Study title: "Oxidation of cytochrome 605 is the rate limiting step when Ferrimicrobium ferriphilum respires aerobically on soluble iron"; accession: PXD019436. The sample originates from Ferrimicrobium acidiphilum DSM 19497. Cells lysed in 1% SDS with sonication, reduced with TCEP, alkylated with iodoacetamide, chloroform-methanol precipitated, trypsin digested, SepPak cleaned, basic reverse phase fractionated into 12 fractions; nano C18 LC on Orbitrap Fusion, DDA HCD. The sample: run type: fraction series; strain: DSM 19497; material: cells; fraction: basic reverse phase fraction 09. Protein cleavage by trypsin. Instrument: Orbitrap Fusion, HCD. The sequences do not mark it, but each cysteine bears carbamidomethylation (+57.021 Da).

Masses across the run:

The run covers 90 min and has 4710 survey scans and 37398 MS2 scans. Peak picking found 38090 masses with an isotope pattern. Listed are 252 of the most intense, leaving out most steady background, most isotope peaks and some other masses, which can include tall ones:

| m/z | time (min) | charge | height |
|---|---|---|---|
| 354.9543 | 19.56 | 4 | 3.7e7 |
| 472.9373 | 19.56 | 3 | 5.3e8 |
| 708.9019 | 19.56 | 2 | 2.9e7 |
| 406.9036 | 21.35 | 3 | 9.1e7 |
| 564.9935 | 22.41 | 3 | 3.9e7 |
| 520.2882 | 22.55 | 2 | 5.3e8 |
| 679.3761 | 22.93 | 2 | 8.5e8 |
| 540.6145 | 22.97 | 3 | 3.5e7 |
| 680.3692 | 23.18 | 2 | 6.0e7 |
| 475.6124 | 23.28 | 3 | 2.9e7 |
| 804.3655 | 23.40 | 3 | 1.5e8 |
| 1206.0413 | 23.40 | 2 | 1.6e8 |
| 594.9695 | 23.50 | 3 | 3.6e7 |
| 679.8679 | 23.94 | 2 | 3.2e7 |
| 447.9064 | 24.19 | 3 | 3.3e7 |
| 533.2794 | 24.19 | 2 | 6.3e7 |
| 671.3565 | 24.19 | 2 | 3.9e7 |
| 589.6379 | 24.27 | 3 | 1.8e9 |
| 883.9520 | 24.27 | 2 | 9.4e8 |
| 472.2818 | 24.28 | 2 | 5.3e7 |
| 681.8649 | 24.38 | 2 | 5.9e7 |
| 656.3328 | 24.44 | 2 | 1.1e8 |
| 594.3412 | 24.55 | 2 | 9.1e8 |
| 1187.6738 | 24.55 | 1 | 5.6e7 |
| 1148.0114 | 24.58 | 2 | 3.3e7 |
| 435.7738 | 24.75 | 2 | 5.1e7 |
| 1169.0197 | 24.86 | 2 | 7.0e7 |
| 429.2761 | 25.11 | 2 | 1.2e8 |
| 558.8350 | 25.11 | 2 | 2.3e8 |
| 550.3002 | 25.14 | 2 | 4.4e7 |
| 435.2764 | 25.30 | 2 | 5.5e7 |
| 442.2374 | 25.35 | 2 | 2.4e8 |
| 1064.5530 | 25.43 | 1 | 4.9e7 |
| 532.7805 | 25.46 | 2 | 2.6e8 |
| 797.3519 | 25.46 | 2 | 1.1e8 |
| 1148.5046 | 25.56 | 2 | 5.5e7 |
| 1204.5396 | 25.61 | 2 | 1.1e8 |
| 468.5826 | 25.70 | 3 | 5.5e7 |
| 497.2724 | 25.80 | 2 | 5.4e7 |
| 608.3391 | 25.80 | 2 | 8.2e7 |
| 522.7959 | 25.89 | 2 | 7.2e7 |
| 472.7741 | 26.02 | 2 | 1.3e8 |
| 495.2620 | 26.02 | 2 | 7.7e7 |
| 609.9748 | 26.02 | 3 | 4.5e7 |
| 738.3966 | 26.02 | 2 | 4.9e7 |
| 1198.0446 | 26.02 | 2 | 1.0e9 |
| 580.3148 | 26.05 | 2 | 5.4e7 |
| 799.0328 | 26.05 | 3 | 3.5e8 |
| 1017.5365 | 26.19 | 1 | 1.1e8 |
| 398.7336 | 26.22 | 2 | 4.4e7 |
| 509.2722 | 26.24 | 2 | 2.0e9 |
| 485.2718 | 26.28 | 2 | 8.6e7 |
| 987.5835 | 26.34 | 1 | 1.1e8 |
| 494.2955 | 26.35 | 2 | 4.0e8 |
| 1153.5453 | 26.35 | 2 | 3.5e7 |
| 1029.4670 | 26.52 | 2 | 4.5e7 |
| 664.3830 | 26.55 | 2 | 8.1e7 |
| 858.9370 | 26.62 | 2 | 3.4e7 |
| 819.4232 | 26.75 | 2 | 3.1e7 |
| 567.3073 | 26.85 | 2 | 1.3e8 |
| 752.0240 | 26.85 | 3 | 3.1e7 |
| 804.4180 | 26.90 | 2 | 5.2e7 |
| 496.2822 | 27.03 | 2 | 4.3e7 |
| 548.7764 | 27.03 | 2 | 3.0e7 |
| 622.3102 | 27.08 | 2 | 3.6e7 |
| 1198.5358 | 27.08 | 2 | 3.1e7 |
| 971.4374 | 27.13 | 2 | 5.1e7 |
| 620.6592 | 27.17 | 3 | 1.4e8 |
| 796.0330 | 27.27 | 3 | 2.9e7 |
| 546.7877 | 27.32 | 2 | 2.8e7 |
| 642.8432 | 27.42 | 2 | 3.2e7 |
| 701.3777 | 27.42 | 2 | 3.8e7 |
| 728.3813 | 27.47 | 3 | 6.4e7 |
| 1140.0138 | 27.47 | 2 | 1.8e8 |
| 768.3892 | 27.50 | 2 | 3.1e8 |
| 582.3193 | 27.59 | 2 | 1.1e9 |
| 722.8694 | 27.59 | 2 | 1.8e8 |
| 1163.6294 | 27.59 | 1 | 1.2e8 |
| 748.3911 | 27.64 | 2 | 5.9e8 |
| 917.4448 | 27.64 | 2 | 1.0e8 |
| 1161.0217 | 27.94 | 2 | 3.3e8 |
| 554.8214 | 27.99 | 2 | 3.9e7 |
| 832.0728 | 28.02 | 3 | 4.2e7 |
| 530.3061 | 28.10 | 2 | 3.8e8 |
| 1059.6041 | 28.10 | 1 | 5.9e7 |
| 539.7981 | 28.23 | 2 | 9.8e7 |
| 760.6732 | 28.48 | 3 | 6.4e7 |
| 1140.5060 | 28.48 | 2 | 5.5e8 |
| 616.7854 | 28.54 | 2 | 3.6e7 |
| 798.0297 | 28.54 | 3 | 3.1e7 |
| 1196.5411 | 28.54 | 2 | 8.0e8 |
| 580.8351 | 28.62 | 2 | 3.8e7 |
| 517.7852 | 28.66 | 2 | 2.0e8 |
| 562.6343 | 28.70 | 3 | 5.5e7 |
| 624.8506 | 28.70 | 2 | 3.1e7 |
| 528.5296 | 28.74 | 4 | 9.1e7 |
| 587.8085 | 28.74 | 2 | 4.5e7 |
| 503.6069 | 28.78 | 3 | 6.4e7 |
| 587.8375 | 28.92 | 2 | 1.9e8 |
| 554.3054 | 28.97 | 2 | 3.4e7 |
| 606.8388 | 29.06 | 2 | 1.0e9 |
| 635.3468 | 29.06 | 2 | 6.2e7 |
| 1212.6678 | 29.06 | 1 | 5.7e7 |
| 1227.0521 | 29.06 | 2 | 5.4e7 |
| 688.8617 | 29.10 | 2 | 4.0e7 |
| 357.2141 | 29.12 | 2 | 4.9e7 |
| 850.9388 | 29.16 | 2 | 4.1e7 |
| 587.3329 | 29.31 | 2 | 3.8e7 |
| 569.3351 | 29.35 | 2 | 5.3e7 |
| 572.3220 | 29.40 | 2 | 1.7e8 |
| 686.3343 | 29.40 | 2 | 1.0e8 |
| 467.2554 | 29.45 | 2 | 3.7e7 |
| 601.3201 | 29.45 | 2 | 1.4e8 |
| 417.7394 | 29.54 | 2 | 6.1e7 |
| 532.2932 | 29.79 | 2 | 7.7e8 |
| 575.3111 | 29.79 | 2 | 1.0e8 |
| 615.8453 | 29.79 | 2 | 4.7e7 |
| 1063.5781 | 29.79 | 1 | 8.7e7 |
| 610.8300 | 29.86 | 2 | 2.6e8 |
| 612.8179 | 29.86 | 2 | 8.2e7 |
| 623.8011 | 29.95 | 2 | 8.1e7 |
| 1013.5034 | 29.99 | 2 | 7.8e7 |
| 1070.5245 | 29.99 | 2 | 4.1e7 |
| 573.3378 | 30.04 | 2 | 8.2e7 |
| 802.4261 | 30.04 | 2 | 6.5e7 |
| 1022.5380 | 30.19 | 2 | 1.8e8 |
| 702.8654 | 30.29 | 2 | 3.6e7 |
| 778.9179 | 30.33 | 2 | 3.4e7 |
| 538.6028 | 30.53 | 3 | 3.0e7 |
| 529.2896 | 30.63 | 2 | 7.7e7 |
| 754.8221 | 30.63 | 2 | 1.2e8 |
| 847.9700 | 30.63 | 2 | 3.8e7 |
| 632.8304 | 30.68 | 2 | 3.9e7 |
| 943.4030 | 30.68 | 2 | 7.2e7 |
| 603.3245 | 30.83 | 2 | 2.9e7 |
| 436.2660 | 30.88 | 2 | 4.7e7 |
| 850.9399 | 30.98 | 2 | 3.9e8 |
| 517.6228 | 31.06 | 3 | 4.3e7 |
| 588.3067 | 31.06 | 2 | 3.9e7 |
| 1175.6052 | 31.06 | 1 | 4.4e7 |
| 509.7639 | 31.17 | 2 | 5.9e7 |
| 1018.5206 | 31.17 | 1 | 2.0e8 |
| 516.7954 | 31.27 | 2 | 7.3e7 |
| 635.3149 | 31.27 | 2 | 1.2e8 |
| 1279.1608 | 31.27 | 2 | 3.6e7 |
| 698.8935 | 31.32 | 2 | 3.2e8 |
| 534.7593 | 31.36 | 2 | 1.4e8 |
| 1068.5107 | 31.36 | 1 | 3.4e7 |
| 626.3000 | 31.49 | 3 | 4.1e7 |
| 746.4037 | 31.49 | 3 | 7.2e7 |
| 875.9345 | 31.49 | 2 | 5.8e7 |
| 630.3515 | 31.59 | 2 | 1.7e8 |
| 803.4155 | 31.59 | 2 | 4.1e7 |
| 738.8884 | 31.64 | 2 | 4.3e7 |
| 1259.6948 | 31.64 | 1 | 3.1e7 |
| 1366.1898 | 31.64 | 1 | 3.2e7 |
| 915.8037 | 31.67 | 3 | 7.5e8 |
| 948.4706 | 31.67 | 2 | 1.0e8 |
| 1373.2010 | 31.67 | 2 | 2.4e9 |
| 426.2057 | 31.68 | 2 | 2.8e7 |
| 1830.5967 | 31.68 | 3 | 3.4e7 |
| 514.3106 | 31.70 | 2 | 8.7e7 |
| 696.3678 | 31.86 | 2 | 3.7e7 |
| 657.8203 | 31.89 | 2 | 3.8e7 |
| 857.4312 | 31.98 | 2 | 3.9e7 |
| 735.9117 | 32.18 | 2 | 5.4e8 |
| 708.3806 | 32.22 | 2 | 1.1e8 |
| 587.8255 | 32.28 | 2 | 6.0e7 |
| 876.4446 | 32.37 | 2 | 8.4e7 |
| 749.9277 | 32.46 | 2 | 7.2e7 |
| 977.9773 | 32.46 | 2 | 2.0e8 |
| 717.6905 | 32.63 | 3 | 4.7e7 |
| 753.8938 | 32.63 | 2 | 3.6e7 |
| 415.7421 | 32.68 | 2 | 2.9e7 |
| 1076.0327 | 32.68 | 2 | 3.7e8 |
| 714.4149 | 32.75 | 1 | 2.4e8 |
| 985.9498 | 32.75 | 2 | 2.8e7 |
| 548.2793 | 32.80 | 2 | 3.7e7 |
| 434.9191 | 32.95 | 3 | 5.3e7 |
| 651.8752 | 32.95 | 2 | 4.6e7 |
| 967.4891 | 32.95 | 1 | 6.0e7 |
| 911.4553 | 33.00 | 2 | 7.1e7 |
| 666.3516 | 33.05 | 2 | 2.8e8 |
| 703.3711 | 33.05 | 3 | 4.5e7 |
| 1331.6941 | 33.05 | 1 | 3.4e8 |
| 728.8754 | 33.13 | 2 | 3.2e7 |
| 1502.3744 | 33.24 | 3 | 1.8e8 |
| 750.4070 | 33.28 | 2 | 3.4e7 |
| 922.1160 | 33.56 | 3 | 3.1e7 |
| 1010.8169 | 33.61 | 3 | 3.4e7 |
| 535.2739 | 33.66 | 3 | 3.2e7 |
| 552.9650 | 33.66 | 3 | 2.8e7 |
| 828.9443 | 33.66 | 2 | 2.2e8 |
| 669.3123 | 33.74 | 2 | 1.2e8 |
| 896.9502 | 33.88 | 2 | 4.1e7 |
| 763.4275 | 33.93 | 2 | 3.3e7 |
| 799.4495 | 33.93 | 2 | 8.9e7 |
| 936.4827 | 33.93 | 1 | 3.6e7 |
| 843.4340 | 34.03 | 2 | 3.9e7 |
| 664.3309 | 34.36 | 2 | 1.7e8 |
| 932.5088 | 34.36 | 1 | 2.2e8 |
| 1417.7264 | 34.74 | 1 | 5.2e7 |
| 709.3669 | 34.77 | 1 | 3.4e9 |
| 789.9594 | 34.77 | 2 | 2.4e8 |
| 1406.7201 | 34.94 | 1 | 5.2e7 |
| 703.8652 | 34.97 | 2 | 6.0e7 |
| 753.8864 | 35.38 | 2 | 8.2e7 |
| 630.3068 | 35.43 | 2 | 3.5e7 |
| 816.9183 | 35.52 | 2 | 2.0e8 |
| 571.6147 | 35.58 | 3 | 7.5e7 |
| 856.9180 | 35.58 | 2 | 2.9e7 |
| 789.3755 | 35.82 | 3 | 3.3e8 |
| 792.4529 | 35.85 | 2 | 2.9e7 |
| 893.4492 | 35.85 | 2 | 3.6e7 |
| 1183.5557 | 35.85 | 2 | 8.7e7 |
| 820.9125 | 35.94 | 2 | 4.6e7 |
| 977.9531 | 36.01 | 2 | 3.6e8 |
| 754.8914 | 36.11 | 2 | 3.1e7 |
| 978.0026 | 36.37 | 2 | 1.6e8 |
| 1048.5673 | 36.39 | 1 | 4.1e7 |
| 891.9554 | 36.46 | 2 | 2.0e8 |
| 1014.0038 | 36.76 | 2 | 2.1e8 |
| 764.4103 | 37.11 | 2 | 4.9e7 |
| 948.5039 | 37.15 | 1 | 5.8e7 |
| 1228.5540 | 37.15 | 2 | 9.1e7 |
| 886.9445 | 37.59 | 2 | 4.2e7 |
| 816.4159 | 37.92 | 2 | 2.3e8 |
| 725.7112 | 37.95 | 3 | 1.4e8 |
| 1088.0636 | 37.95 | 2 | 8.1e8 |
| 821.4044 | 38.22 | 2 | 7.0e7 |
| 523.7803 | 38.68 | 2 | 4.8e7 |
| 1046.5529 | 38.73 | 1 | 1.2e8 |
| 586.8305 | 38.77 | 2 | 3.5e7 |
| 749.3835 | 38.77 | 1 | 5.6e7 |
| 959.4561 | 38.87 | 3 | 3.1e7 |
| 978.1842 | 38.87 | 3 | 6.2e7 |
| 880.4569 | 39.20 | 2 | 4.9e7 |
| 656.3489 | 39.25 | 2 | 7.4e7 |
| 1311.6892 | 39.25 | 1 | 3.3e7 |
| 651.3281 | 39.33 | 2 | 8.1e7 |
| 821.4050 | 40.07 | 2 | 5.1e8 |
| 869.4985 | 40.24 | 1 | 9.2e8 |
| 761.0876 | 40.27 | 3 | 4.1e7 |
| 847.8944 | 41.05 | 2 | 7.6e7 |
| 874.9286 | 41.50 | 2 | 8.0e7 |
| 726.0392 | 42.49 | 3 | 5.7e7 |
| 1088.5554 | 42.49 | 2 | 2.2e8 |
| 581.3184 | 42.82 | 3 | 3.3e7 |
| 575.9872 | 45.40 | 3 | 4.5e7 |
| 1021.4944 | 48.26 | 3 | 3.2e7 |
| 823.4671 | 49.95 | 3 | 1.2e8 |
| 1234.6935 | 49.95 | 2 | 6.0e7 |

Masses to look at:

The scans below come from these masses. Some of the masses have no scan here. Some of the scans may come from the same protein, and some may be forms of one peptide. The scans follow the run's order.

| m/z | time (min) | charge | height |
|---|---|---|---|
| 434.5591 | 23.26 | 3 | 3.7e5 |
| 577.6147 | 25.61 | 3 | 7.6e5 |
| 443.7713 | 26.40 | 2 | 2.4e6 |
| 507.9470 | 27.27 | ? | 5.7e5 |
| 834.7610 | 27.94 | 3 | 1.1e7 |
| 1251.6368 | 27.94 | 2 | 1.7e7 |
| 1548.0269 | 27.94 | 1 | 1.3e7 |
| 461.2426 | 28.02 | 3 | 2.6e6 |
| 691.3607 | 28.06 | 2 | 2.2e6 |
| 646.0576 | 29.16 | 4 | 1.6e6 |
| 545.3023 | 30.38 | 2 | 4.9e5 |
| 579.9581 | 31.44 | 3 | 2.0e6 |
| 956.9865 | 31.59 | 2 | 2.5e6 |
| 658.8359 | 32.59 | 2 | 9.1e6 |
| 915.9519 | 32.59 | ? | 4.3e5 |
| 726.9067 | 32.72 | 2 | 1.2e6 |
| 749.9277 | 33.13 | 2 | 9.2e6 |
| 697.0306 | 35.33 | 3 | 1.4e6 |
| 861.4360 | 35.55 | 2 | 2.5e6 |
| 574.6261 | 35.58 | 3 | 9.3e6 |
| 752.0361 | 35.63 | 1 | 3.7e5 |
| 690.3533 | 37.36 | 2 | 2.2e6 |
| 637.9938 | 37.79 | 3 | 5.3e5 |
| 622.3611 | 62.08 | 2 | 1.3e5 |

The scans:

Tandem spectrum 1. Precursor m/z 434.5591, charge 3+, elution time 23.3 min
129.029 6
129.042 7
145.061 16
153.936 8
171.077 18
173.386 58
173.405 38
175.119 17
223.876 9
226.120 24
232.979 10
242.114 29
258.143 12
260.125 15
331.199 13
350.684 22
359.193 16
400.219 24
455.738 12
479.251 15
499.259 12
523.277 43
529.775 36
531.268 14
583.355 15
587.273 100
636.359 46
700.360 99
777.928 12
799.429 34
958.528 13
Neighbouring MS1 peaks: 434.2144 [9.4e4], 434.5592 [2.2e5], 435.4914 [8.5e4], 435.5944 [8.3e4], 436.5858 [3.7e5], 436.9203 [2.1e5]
Peak identities: 145.061 b2 | 175.119 y1 | 226.120 b3-H2O | 242.114 int(TSA-H2O) | 258.143 int(SAV) | 260.125 int(TSA) | 350.684 y6++ | 359.193 int(VTSA) | 400.219 y7++ | 479.251 y9++ | 523.277 y5-CH4SO | 529.775 y10++ | 587.273 y5 | 636.359 y6-CH4SO | 700.360 y6 | 799.429 y7
Rank 1: GSVTSAVLGM[Oxidation]AHR
Conf.: very strong

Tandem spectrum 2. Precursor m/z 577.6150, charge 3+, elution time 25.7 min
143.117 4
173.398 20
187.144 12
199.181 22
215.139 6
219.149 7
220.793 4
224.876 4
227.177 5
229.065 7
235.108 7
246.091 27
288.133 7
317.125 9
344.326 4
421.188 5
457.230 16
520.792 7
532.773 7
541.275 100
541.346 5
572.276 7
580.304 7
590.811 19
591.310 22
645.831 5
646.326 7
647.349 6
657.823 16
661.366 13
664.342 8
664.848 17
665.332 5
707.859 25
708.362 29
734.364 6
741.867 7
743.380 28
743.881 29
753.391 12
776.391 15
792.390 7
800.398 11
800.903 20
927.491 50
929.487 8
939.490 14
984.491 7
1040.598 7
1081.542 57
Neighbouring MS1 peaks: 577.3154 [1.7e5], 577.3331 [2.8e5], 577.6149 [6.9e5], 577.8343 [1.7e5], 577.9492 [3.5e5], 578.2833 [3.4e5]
Peak identities: 229.065 b2-NH3 | 235.108 int(SF) | 246.091 b2 | 317.125 b3 | 457.230 y9++ | 541.275 y11++ | 590.811 y12++ | 591.310 y12++ 13C | 661.366 y7 | 664.342 y13++ | 707.859 y14++ | 708.362 y14++ 13C | 743.380 y15++ | 743.881 y15++ 13C | 776.391 y8 | 800.398 y16++ | 800.903 y16++ 13C | 984.491 y10 | 1081.542 y11
Rank 1: MNASFVPAHDGSAASLR
Conf.: very strong

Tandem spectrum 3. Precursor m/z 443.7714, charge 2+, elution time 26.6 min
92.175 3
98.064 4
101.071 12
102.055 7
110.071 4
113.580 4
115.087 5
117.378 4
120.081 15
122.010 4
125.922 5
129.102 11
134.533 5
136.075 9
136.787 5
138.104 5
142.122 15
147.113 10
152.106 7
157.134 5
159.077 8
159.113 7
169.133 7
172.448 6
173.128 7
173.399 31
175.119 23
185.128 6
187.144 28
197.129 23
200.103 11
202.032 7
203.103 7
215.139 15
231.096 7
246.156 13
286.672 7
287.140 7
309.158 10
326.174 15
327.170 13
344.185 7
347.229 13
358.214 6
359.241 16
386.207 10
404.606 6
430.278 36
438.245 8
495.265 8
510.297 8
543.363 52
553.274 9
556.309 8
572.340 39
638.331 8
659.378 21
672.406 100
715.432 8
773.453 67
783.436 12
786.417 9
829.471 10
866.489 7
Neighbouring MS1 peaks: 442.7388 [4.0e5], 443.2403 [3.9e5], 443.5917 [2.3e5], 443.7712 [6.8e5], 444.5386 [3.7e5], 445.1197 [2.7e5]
Peak identities: 102.055 imm E | 157.134 int(LA-CO) | 175.119 y1 | 185.128 int(LA) | 187.144 a2 | 197.129 b2-H2O | 215.139 b2 | 246.156 y2 | 326.174 b3-H2O | 344.185 b3 | 359.241 y3 | 430.278 y4 | 510.297 b5-H2O | 543.363 y5 | 672.406 y6 | 773.453 y7
Rank 1: LTELALAR
Conf.: very strong

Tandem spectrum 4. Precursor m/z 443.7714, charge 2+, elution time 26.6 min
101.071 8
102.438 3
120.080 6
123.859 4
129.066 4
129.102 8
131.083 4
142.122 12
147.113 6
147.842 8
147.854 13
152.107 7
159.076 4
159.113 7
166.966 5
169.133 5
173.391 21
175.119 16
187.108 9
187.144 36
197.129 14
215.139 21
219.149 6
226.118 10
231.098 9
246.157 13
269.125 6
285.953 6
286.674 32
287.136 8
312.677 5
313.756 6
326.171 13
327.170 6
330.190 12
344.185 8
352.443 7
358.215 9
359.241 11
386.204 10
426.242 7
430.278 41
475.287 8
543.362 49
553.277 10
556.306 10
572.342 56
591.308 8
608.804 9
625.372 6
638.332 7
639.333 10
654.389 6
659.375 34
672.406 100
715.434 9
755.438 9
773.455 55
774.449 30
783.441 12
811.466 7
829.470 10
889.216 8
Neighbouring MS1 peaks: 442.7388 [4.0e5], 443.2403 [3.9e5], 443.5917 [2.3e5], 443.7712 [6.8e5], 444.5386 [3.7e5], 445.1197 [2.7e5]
The same precursor as scan 3 and at about the same time. The peaks in common include scan 3's b3, y1, y2, y3, y4, y5, y6 and y7.
Peak identities: 175.119 y1 | 187.144 a2 | 197.129 b2-H2O | 215.139 b2 | 231.098 int(TE) | 246.157 y2 | 326.171 b3-H2O | 344.185 b3 | 359.241 y3 | 430.278 y4 | 543.362 y5 | 654.389 y6-H2O | 672.406 y6 | 755.438 y7-H2O | 773.455 y7
Rank 1: LTELALAR
Conf.: very strong

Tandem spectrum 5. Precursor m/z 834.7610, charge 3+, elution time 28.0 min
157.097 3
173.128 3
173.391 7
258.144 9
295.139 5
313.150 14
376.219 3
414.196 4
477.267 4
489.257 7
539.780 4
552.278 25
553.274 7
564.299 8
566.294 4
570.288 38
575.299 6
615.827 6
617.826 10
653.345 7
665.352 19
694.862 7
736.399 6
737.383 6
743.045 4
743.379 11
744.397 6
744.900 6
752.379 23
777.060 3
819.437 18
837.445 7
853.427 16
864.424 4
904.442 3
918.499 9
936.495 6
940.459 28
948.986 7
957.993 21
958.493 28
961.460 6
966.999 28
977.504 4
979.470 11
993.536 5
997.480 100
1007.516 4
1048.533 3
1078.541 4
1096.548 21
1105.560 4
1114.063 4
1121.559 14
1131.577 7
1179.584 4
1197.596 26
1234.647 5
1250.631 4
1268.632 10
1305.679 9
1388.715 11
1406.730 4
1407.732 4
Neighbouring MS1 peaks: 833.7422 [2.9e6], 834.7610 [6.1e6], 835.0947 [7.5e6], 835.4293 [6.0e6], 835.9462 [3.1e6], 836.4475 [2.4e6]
Peak identities: 157.097 b2 | 258.144 b3 | 295.139 int(PSQ-H2O) | 313.150 int(PSQ) | 376.219 y4 | 414.196 int(TPSQ) | 477.267 y5 | 552.278 b6-H2O | 564.299 y6 | 570.288 b6 | 665.352 y7 | 752.379 y8 | 853.427 y9 | 940.459 y10 | 957.993 y21-H2O++ | 958.493 y21-NH3++ | 966.999 y21++ | 979.470 y11-H2O | 997.480 y11 | 1007.516 b11 | 1078.541 y12-H2O | 1096.548 y12 | 1114.063 y24-H2O++ | 1121.559 b12 | 1179.584 y13-H2O | 1197.596 y13 | 1234.647 b13 | 1250.631 y14-H2O | 1268.632 y14 | 1305.679 b14 | 1388.715 b15-H2O | 1406.730 b15 | 1407.732 b15 13C
Rank 1: GVTPSQPPTAANLATVGSTSTSTGTAK
Conf.: very strong

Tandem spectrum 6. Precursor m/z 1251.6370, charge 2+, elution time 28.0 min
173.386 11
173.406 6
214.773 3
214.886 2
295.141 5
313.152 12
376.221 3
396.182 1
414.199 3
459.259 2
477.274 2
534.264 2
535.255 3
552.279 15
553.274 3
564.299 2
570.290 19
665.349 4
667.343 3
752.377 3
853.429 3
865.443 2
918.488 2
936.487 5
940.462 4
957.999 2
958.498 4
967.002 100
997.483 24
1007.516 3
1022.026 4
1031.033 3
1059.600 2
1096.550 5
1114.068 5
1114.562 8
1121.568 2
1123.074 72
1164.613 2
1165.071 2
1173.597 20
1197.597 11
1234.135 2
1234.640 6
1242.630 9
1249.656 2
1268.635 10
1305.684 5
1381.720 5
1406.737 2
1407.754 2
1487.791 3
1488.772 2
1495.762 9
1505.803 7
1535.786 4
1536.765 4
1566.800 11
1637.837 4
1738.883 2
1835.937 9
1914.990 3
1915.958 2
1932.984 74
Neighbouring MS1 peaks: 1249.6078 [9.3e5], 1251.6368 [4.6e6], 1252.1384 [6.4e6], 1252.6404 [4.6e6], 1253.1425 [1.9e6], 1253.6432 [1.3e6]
Same neutral mass as scan 5, in a different charge state and at about the same time. The peaks in common include that scan's y8, y9, y10, y11, y12, y13, y14 and y21++.
Peak identities: 295.141 int(PSQ-H2O) | 313.152 int(PSQ) | 376.221 y4 | 414.199 int(TPSQ) | 459.259 y5-H2O | 477.274 y5 | 552.279 b6-H2O | 564.299 y6 | 570.290 b6 | 665.349 y7 | 667.343 b7 | 752.377 y8 | 853.429 y9 | 865.443 b9 | 936.487 b10 | 940.462 y10 | 957.999 y21-H2O++ | 958.498 y21-NH3++ | 967.002 y21++ | 997.483 y11 | 1007.516 b11 | 1022.026 y22-H2O++ | 1031.033 y22++ | 1096.550 y12 | 1114.068 y24-H2O++ | 1114.562 y24-NH3++ | 1121.568 b12 | 1123.074 y24++ | 1165.071 y25-NH3++ | 1173.597 y25++ | 1197.597 y13 | 1234.640 b13 | 1242.630 p-H2O++ | 1268.635 y14 | 1305.684 b14 | 1381.720 y15 | 1406.737 b15 | 1487.791 b16-H2O | 1488.772 b16-NH3 | 1495.762 y16 | 1505.803 b16 | 1566.800 y17 | 1637.837 y18 | 1738.883 y19 | 1835.937 y20 | 1914.990 y21-H2O | 1915.958 y21-NH3 | 1932.984 y21
Rank 1: GVTPSQPPTAANLATVGSTSTSTGTAK
Conf.: very strong

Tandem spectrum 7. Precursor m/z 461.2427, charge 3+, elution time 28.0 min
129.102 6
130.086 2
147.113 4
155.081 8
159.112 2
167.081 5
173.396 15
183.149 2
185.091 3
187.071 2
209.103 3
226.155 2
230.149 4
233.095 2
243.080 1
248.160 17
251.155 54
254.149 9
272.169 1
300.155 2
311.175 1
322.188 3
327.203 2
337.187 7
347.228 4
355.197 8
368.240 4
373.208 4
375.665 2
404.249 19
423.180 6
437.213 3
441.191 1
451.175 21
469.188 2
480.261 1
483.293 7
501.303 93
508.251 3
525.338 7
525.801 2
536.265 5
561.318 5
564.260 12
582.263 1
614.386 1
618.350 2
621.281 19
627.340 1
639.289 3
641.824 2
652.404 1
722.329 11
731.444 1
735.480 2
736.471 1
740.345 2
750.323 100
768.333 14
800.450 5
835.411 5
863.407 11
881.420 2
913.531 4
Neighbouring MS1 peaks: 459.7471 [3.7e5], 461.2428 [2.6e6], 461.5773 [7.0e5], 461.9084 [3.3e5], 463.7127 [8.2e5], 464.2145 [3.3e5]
Peak identities: 129.102 y1-H2O | 130.086 y1-NH3 | 147.113 y1 | 155.081 int(PG) | 187.071 int(GE) | 209.103 int(AH) | 230.149 y2-H2O | 233.095 a2 | 243.080 b2-H2O | 248.160 y2 | 251.155 y5++ | 254.149 int(PGV) | 300.155 int(LGE) | 322.188 int(AHL) | 347.228 y3 | 355.197 int(PGVT) | 375.665 b7-H2O++ | 404.249 y4 | 437.213 int(HLGE) | 441.191 a4 | 451.175 b4-H2O | 469.188 b4 | 483.293 y5-H2O | 501.303 y5 | 525.801 y10++ | 561.318 y11++ | 564.260 b5-H2O | 614.386 y6 | 621.281 b6-H2O | 639.289 b6 | 750.323 b7-H2O | 768.333 b7 | 800.450 y8 | 863.407 b8-H2O | 881.420 b8 | 913.531 y9
Rank 1: EMAHLGEIPGVTK
Conf.: very strong

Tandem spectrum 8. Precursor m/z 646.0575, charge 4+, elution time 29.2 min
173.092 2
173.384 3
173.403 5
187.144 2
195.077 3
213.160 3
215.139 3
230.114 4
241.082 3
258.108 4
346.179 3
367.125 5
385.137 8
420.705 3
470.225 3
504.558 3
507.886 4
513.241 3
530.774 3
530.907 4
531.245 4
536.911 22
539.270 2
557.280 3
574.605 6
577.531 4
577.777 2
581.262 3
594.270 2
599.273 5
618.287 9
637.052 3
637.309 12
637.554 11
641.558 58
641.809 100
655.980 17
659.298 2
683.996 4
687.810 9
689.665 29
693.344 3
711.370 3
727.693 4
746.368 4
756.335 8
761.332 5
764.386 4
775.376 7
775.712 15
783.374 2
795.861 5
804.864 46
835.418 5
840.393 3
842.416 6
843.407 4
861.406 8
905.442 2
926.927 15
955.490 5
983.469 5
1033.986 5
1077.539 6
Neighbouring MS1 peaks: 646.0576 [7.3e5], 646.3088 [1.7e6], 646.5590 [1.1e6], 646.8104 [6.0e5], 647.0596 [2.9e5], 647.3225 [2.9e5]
Peak identities: 187.144 int(LT-CO) | 215.139 int(LT) | 230.114 a2 | 241.082 b2-NH3 | 258.108 b2 | 346.179 int(TLM) | 385.137 b4-NH3 | 420.705 y8++ | 504.558 y14+++ | 513.241 y10++ | 536.911 y15+++ | 539.270 y5-H2O | 557.280 y5 | 574.605 y16+++ | 599.273 b6-NH3 | 618.287 y17+++ | 641.558 p-H2O++++ | 641.809 p-NH3++++ | 655.980 y18+++ | 659.298 y12++ | 687.810 y13++ | 689.665 y19+++ | 711.370 b7-H2O | 746.368 y21+++ | 756.335 y14++ | 775.376 y22+++ | 775.712 y22+++ 13C | 783.374 y7 | 795.861 y15-H2O++ | 804.864 y15++ | 840.393 y8 | 842.416 b8-H2O | 861.406 y16++ | 926.927 y17++ | 955.490 b9-H2O | 983.469 y18++ | 1033.986 y19++
Rank 1: QESGLTLMLPHGYEGQGPEHSSAR
Conf.: very strong
Apparently also in the isolation window: VLELAAVTDSSGK, 2+, precursor 645.35. Ions: 213.160 b2 | 594.270 y6 | 693.344 y7 | 835.418 y9 | 1077.539 y11

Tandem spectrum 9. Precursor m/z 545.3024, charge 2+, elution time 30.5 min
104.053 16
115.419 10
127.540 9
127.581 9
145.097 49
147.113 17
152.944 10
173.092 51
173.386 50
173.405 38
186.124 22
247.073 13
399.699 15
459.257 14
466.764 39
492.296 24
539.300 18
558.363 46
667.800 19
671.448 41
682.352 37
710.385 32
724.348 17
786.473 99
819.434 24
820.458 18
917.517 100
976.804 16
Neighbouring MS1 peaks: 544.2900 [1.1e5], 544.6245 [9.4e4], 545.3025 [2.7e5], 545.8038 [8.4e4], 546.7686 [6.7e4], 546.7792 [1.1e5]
Peak identities: 104.053 imm M | 145.097 a2 | 147.113 y1 | 173.092 b2 | 247.073 int(MD) | 459.257 y9++ | 558.363 y6 | 671.448 y7 | 786.473 y8 | 917.517 y9
Rank 1: TAMDLGAVAIK
Conf.: very strong

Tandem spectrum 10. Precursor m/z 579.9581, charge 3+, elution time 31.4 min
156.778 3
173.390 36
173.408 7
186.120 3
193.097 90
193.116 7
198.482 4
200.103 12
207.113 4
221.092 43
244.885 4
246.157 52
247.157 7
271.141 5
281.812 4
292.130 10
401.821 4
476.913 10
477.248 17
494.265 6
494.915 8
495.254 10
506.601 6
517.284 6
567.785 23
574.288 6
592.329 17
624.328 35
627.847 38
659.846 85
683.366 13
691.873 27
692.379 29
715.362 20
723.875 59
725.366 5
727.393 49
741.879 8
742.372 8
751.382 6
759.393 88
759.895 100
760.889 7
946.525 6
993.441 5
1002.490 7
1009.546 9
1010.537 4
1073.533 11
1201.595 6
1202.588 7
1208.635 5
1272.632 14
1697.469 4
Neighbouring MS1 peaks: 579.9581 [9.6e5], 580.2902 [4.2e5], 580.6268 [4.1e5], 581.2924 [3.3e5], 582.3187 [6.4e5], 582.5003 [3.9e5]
Peak identities: 193.097 a2 | 200.103 int(AQ) | 221.092 b2 | 246.157 y2 | 271.141 int(AQA) | 292.130 b3 | 494.265 y8++ | 506.601 y13+++ | 517.284 y4 | 567.785 y9++ | 574.288 p-NH3+++ | 592.329 y10-CH4SO++ | 624.328 y10++ | 627.847 y11-CH4SO++ | 659.846 y11++ | 691.873 y12-CH4SO++ | 692.379 y12-CH4SO++ 13C | 715.362 y12-NH3++ | 723.875 y12++ | 727.393 y6-H2O | 759.393 y13++ | 759.895 y13++ 13C
Rank 1: GYAQAIM[Oxidation]IELDRDAR
Conf.: very strong

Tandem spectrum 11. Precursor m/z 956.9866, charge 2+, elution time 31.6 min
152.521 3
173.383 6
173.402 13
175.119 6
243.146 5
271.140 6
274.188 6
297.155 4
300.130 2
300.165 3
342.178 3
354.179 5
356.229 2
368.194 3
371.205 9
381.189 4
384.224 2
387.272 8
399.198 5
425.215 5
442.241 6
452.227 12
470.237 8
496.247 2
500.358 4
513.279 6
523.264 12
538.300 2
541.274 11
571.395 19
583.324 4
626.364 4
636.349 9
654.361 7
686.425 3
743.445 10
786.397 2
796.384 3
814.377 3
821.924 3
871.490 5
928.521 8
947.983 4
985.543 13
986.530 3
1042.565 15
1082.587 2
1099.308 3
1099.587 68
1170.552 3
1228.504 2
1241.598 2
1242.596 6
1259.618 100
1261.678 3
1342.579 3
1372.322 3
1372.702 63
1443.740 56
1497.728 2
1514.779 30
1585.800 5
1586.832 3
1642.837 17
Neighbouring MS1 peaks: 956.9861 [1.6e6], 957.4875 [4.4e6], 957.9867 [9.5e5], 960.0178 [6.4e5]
Peak identities: 175.119 y1 | 243.146 a4 | 271.140 b4 | 274.188 y2 | 300.130 int(GGGQ) | 371.205 a6 | 381.189 b6-H2O | 387.272 y3 | 399.198 b6 | 442.241 a7 | 452.227 b7-H2O | 470.237 b7 | 500.358 y4 | 513.279 y11-NH3++ | 523.264 b8-H2O | 541.274 b8 | 571.395 y5 | 626.364 a9 | 636.349 b9-H2O | 654.361 b9 | 686.425 y6 | 743.445 y7 | 786.397 a10 | 796.384 b10-H2O | 814.377 b10 | 821.924 y18++ | 871.490 y8 | 928.521 y9 | 947.983 p-H2O++ | 985.543 y10 | 1042.565 y11 | 1099.587 y12 | 1170.552 b15 | 1241.598 y13-H2O | 1242.596 y13-NH3 | 1259.618 y13 | 1342.579 b17 | 1372.702 y14 | 1443.740 y15 | 1514.779 y16 | 1585.800 y17 | 1642.837 y18
Rank 1: GGGVGAAALCGGGGQGDALLVR
Conf.: very strong

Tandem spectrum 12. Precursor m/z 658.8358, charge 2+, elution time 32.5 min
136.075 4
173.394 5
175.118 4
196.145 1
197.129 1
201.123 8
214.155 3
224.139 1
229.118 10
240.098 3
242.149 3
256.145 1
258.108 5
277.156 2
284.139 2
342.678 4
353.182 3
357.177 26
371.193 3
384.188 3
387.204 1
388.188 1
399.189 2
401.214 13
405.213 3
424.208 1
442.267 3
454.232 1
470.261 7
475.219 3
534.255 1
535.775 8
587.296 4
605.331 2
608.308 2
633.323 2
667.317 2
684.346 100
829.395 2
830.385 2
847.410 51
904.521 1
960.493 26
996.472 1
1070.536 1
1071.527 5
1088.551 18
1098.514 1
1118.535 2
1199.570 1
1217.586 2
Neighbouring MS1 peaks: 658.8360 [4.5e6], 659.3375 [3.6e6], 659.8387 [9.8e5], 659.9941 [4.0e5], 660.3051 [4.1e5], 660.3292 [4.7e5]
Peak identities: 136.075 imm Y | 175.118 y1 | 201.123 a2 | 214.155 int(QL-CO) | 229.118 b2 | 240.098 int(EQ-H2O) | 242.149 int(QL) | 256.145 int(PW-CO) | 258.108 int(EQ) | 277.156 int(LY) | 284.139 int(PW) | 342.678 y5++ | 353.182 int(EQL-H2O) | 357.177 b3 | 371.193 int(EQL) | 384.188 y3-NH3 | 401.214 y3 | 405.213 int(QLY) | 424.208 y6++ | 442.267 a4 | 470.261 b4 | 534.255 int(EQLY) | 535.775 y8-H2O++ | 587.296 y4 | 605.331 a5 | 633.323 b5 | 667.317 y5-NH3 | 684.346 y5 | 829.395 y6-H2O | 830.385 y6-NH3 | 847.410 y6 | 960.493 y7 | 996.472 b8-NH3 | 1070.536 y8-H2O | 1071.527 y8-NH3 | 1088.551 y8 | 1217.586 y9
Rank 1: VEQLYPWPER
Conf.: very strong

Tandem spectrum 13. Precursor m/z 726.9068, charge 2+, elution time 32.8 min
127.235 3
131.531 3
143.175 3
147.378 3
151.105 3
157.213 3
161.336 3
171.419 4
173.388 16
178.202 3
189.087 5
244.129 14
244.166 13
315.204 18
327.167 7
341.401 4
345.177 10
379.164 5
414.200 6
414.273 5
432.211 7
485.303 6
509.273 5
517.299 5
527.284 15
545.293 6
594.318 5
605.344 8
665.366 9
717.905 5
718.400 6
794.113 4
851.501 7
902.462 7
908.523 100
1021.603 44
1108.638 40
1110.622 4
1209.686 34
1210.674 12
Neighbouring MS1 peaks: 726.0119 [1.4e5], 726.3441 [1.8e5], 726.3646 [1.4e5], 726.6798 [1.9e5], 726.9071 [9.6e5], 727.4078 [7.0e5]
Peak identities: 189.087 int(TS) | 244.129 b3 | 244.166 y2 | 315.204 y3 | 327.167 b4-H2O | 345.177 b4 | 414.200 b5-H2O | 414.273 y4 | 432.211 b5 | 485.303 y5 | 517.299 a6 | 527.284 b6-H2O | 545.293 b6 | 605.344 y13++ | 717.905 p-H2O++ | 718.400 p-NH3++ | 851.501 y9 | 908.523 y10 | 1021.603 y11 | 1108.638 y12 | 1209.686 y13
Rank 1: SGVTSLGN[Ammonia-loss]GVLAVAPK
Conf.: moderate

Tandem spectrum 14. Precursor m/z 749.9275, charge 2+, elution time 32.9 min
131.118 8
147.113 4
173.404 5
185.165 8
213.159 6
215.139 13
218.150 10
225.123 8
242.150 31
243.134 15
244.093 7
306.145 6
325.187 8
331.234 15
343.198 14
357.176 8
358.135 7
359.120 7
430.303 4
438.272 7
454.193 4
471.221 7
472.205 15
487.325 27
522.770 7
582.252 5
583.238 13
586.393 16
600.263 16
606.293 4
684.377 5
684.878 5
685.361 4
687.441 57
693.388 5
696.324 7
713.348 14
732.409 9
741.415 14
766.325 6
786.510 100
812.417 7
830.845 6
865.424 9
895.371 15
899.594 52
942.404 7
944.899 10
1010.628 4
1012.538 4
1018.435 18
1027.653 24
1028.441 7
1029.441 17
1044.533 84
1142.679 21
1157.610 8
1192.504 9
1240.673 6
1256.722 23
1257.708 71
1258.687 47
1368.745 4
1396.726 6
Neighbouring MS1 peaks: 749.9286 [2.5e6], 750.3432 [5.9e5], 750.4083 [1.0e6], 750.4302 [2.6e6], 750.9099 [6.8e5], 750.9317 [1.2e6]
Peak identities: 147.113 y1 | 185.165 int(IV-CO) | 213.159 int(IV) | 218.150 y2 | 225.123 b2-NH3 | 242.150 b2 | 244.093 int(QN[Deamidated]) | 331.234 y3 | 357.176 b3 | 359.120 int(QN[Deamidated]D) | 430.303 y4 | 454.193 b4-H2O | 472.205 b4 | 487.325 y5 | 582.252 b5-H2O | 583.238 b5-NH3 | 586.393 y6 | 600.263 b5 | 684.377 y13-H2O++ | 684.878 y13-NH3++ | 687.441 y7 | 693.388 y13++ | 696.324 b6-NH3 | 713.348 b6 | 741.415 p-NH3++ | 786.510 y8 | 812.417 b7 | 899.594 y9 | 1010.628 y10-NH3 | 1012.538 b9 | 1027.653 y10 | 1142.679 y11 | 1240.673 y12-NH3 | 1257.708 y12 | 1368.745 y13-NH3
Rank 1: LQN[Deamidated]DQIVTVGVLAK
Conf.: strong

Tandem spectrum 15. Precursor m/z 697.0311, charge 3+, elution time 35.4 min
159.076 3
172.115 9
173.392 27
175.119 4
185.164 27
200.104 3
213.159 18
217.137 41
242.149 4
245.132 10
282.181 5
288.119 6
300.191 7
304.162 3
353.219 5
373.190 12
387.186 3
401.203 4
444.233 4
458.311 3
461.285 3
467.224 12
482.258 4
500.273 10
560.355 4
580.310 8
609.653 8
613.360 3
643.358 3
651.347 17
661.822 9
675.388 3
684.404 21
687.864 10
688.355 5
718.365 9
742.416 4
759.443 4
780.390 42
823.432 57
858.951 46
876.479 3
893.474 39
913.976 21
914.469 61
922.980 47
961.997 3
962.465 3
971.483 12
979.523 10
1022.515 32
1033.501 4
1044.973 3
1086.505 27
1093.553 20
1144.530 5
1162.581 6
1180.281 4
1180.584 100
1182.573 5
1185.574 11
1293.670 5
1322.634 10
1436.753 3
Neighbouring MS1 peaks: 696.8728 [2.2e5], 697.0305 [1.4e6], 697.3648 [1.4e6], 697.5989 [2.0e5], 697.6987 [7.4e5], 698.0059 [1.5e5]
Peak identities: 175.119 y1 | 185.164 int(VL-CO) | 200.104 int(QA) | 213.159 int(VL) | 217.137 a2 | 242.149 int(IQ) | 245.132 b2 | 282.181 int(API) | 373.190 b3 | 444.233 b4 | 458.311 y4 | 461.285 int(PIIH) | 560.355 int(PIIHV) | 661.822 y12++ | 675.388 int(PIIHVN[Deamidated]) | 684.404 y6 | 718.365 y13++ | 823.432 y15++ | 858.951 y16++ | 913.976 y17-H2O++ | 914.469 y8 | 922.980 y17++ | 971.483 y9 | 979.523 y18++ | 1086.505 y10 | 1185.574 y11 | 1322.634 y12
Rank 1: MIQAPIIHVN[Deamidated]GDDPEAVLR
Conf.: very strong

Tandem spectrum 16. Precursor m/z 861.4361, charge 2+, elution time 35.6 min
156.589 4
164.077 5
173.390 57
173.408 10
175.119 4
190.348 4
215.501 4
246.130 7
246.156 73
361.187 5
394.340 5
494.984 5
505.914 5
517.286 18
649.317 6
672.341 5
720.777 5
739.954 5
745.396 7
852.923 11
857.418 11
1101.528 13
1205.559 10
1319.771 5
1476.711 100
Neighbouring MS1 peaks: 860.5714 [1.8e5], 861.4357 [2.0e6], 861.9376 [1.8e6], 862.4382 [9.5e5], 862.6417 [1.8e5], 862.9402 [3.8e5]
Peak identities: 175.119 y1 | 246.156 y2 | 361.187 y3 | 517.286 y4 | 672.341 b12-H2O++ | 745.396 y6 | 852.923 p-NH3++ | 857.418 y7-NH3 | 1101.528 y9-NH3 | 1476.711 b13
Rank 1: GYAQAIMIELDRDAR
Conf.: strong

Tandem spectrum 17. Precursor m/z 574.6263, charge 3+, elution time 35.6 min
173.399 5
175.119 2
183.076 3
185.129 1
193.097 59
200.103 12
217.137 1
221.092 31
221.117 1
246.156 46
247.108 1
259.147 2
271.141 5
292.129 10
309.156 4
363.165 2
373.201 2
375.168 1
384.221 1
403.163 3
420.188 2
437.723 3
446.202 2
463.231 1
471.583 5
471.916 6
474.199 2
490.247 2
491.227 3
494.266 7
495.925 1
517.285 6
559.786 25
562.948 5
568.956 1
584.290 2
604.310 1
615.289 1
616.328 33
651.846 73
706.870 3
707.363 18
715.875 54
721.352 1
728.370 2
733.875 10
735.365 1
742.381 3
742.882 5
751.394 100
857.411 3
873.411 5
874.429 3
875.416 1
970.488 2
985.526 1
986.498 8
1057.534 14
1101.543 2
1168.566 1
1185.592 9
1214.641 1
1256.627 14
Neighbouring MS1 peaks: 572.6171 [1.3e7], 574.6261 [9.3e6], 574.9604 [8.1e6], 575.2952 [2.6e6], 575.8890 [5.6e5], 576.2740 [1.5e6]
The same neutral mass as scan 16, at another charge and at about the same time. Recurring here: that scan's y1, y2 and y4.
Peak identities: 175.119 y1 | 185.129 int(AI) | 193.097 a2 | 200.103 int(AQ) | 221.092 b2 | 246.156 y2 | 259.147 y4++ | 271.141 int(AQA) | 292.129 b3 | 363.165 int(YAQ) | 373.201 y6++ | 384.221 int(AQAI) | 403.163 b4-NH3 | 420.188 b4 | 437.723 y7++ | 463.231 a5 | 474.199 b5-NH3 | 491.227 b5 | 494.266 y8++ | 517.285 y4 | 559.786 y9++ | 568.956 p-NH3+++ | 604.310 b6 | 615.289 y5-NH3 | 616.328 y10++ | 651.846 y11++ | 706.870 y12-H2O++ | 707.363 y12-NH3++ | 715.875 y12++ | 728.370 y6-NH3 | 742.882 y13-NH3++ | 751.394 y13++ | 857.411 y7-NH3 | 970.488 y8-NH3 | 1101.543 y9-NH3
Rank 1: GYAQAIMIELDRDAR
Conf.: very strong

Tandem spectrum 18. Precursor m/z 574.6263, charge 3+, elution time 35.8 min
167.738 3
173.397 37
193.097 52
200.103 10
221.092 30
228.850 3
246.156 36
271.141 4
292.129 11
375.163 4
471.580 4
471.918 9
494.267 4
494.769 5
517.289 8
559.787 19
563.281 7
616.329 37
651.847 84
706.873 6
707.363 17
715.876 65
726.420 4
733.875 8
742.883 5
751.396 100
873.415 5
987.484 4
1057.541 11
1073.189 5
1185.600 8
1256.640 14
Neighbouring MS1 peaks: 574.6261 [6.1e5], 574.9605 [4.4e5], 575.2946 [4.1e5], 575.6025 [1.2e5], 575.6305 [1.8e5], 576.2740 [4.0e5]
The same precursor as scan 17 and at about the same time. Shared peaks include that scan's y2, y4, y8++, y9++, y10++, y11++, y12++ and y13++.
Peak identities: 193.097 a2 | 200.103 int(AQ) | 221.092 b2 | 246.156 y2 | 271.141 int(AQA) | 292.129 b3 | 494.267 y8++ | 494.769 y8++ 13C | 517.289 y4 | 559.787 y9++ | 616.329 y10++ | 651.847 y11++ | 706.873 y12-H2O++ | 707.363 y12-NH3++ | 715.876 y12++ | 742.883 y13-NH3++ | 751.396 y13++
Rank 1: GYAQAIMIELDRDAR
Conf.: very strong

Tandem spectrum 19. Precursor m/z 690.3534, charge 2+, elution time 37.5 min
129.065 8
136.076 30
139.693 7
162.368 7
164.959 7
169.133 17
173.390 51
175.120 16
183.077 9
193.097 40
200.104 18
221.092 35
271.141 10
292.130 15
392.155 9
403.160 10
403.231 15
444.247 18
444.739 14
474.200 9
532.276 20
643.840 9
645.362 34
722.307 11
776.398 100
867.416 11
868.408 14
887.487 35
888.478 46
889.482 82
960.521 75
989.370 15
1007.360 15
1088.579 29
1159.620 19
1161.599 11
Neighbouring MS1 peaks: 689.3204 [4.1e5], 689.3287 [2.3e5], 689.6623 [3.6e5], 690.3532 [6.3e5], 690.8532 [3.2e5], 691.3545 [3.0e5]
Compared with scan 17, the neutral mass is about 342.16 Da lighter. The peaks in common include that scan's b2, b3 and y1.
Peak identities: 136.076 imm Y | 175.120 y1 | 193.097 a2 | 200.104 int(AQ) | 221.092 b2 | 271.141 int(AQA) | 292.130 b3 | 403.160 b4-NH3 | 403.231 y3 | 474.200 b5-NH3 | 532.276 y4 | 645.362 y5 | 776.398 y6 | 889.482 y7 | 960.521 y8 | 1088.579 y9 | 1159.620 y10
Rank 1: GYAQAIMIELDR
Conf.: very strong

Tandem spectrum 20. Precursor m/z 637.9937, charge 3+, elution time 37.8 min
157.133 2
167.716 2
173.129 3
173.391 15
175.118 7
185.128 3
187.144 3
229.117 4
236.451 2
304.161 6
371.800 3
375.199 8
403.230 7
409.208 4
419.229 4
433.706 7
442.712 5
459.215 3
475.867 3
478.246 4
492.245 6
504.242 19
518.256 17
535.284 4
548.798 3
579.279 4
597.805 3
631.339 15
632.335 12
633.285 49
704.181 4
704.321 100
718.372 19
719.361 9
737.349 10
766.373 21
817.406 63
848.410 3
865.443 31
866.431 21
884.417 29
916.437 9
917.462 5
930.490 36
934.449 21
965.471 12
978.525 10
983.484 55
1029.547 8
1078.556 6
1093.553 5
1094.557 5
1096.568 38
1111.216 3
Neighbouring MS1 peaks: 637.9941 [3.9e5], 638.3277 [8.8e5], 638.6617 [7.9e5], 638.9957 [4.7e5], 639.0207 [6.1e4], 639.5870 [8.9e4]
Peak identities: 173.129 a2 | 175.118 y1 | 304.161 y2 | 403.230 y3 | 459.215 y8-NH3++ | 518.256 y4 | 597.805 b11++ | 631.339 y5 | 718.372 y6 | 766.373 b7 | 865.443 b8 | 916.437 y8-H2O | 934.449 y8 | 978.525 b9 | 1093.553 b10 | 1094.557 b10 13C
Rank 1: SIDHLAEVLDTSLDVER
Conf.: very strong

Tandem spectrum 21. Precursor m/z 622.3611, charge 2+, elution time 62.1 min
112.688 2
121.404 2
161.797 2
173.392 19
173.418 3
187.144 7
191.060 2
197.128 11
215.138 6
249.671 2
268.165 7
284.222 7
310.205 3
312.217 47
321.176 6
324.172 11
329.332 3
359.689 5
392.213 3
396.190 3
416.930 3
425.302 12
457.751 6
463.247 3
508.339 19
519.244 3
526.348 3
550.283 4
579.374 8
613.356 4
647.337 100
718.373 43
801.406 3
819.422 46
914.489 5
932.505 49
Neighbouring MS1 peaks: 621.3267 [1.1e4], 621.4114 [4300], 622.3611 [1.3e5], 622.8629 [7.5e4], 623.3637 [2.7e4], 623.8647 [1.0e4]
Peak identities: no ion series assigned
Rank 1: unknown

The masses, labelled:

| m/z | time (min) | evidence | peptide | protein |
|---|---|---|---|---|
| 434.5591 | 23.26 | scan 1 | GSVTSAVLGM[Oxidation]AHR | kgd |
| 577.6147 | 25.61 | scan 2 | MNASFVPAHDGSAASLR | kgd |
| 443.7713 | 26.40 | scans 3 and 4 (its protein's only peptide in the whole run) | LTELALAR | Class I SAM-dependent methyltransferase (A0A0D8FX67) (rests on one peptide) |
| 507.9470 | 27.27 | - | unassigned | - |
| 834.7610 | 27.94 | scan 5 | GVTPSQPPTAANLATVGSTSTSTGTAK | Uncharacterized protein (A0A0D8FYY8) |
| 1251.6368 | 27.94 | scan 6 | GVTPSQPPTAANLATVGSTSTSTGTAK | Uncharacterized protein (A0A0D8FYY8) |
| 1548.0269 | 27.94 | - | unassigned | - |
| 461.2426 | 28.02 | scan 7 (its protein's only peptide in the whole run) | EMAHLGEIPGVTK | rpsZ (rests on one peptide) |
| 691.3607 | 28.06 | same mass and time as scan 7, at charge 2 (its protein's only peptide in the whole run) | EMAHLGEIPGVTK | rpsZ (rests on one peptide) |
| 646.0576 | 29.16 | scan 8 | QESGLTLMLPHGYEGQGPEHSSAR | kgd |
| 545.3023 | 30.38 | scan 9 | TAMDLGAVAIK | Probable acetyl-CoA acetyltransferase (A0A0D8FTW0) |
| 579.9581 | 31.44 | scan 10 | GYAQAIM[Oxidation]IELDRDAR | atpD2 |
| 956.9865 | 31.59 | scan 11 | GGGVGAAALCGGGGQGDALLVR | Probable acetyl-CoA acetyltransferase (A0A0D8FTW0) |
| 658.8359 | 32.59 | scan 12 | VEQLYPWPER | kgd |
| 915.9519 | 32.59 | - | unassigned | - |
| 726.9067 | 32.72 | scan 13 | SGVTSLGN[Ammonia-loss]GVLAVAPK (uncertain) | Uncharacterized protein (A0A0D8FYY8), if the peptide is right |
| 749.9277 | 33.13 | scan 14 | LQN[Deamidated]DQIVTVGVLAK | Uncharacterized protein (A0A0D8FYY8) |
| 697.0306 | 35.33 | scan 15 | MIQAPIIHVN[Deamidated]GDDPEAVLR | kgd |
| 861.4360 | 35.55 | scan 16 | GYAQAIMIELDRDAR | atpD2 |
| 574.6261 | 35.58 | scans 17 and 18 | GYAQAIMIELDRDAR | atpD2 |
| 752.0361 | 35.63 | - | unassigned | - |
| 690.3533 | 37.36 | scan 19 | GYAQAIMIELDR | atpD2 |
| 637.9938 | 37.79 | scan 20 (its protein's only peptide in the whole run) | SIDHLAEVLDTSLDVER | cobQ2 (rests on one peptide) |
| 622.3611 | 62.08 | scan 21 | unassigned | - |

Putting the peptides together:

- Scans 1, 2, 8, 12 and 15: 5 peptides of Multifunctional 2-oxoglutarate metabolism enzyme (kgd, A0A0D8FS52). These scans cover residues 231-247, 591-603, 758-776, 1060-1083 and 1199-1208 of its 1289 residues.
- Scans 5, 6 and 14: 2 peptides of Uncharacterized protein (FEAC_00890, A0A0D8FYY8). These scans cover residues 183-223 of its 254 residues. Scan 13 may belong here too.
- Scans 9 and 11: 2 peptides of Probable acetyl-CoA acetyltransferase (FEAC_16510, A0A0D8FTW0). These scans cover residues 25-35 and 370-391 of its 393 residues.
- Scans 10, 16, 17, 18 and 19: 2 peptides of ATP synthase subunit delta (atpD2, A0A0D8FWA4). These scans cover residues 119-133 of its 288 residues.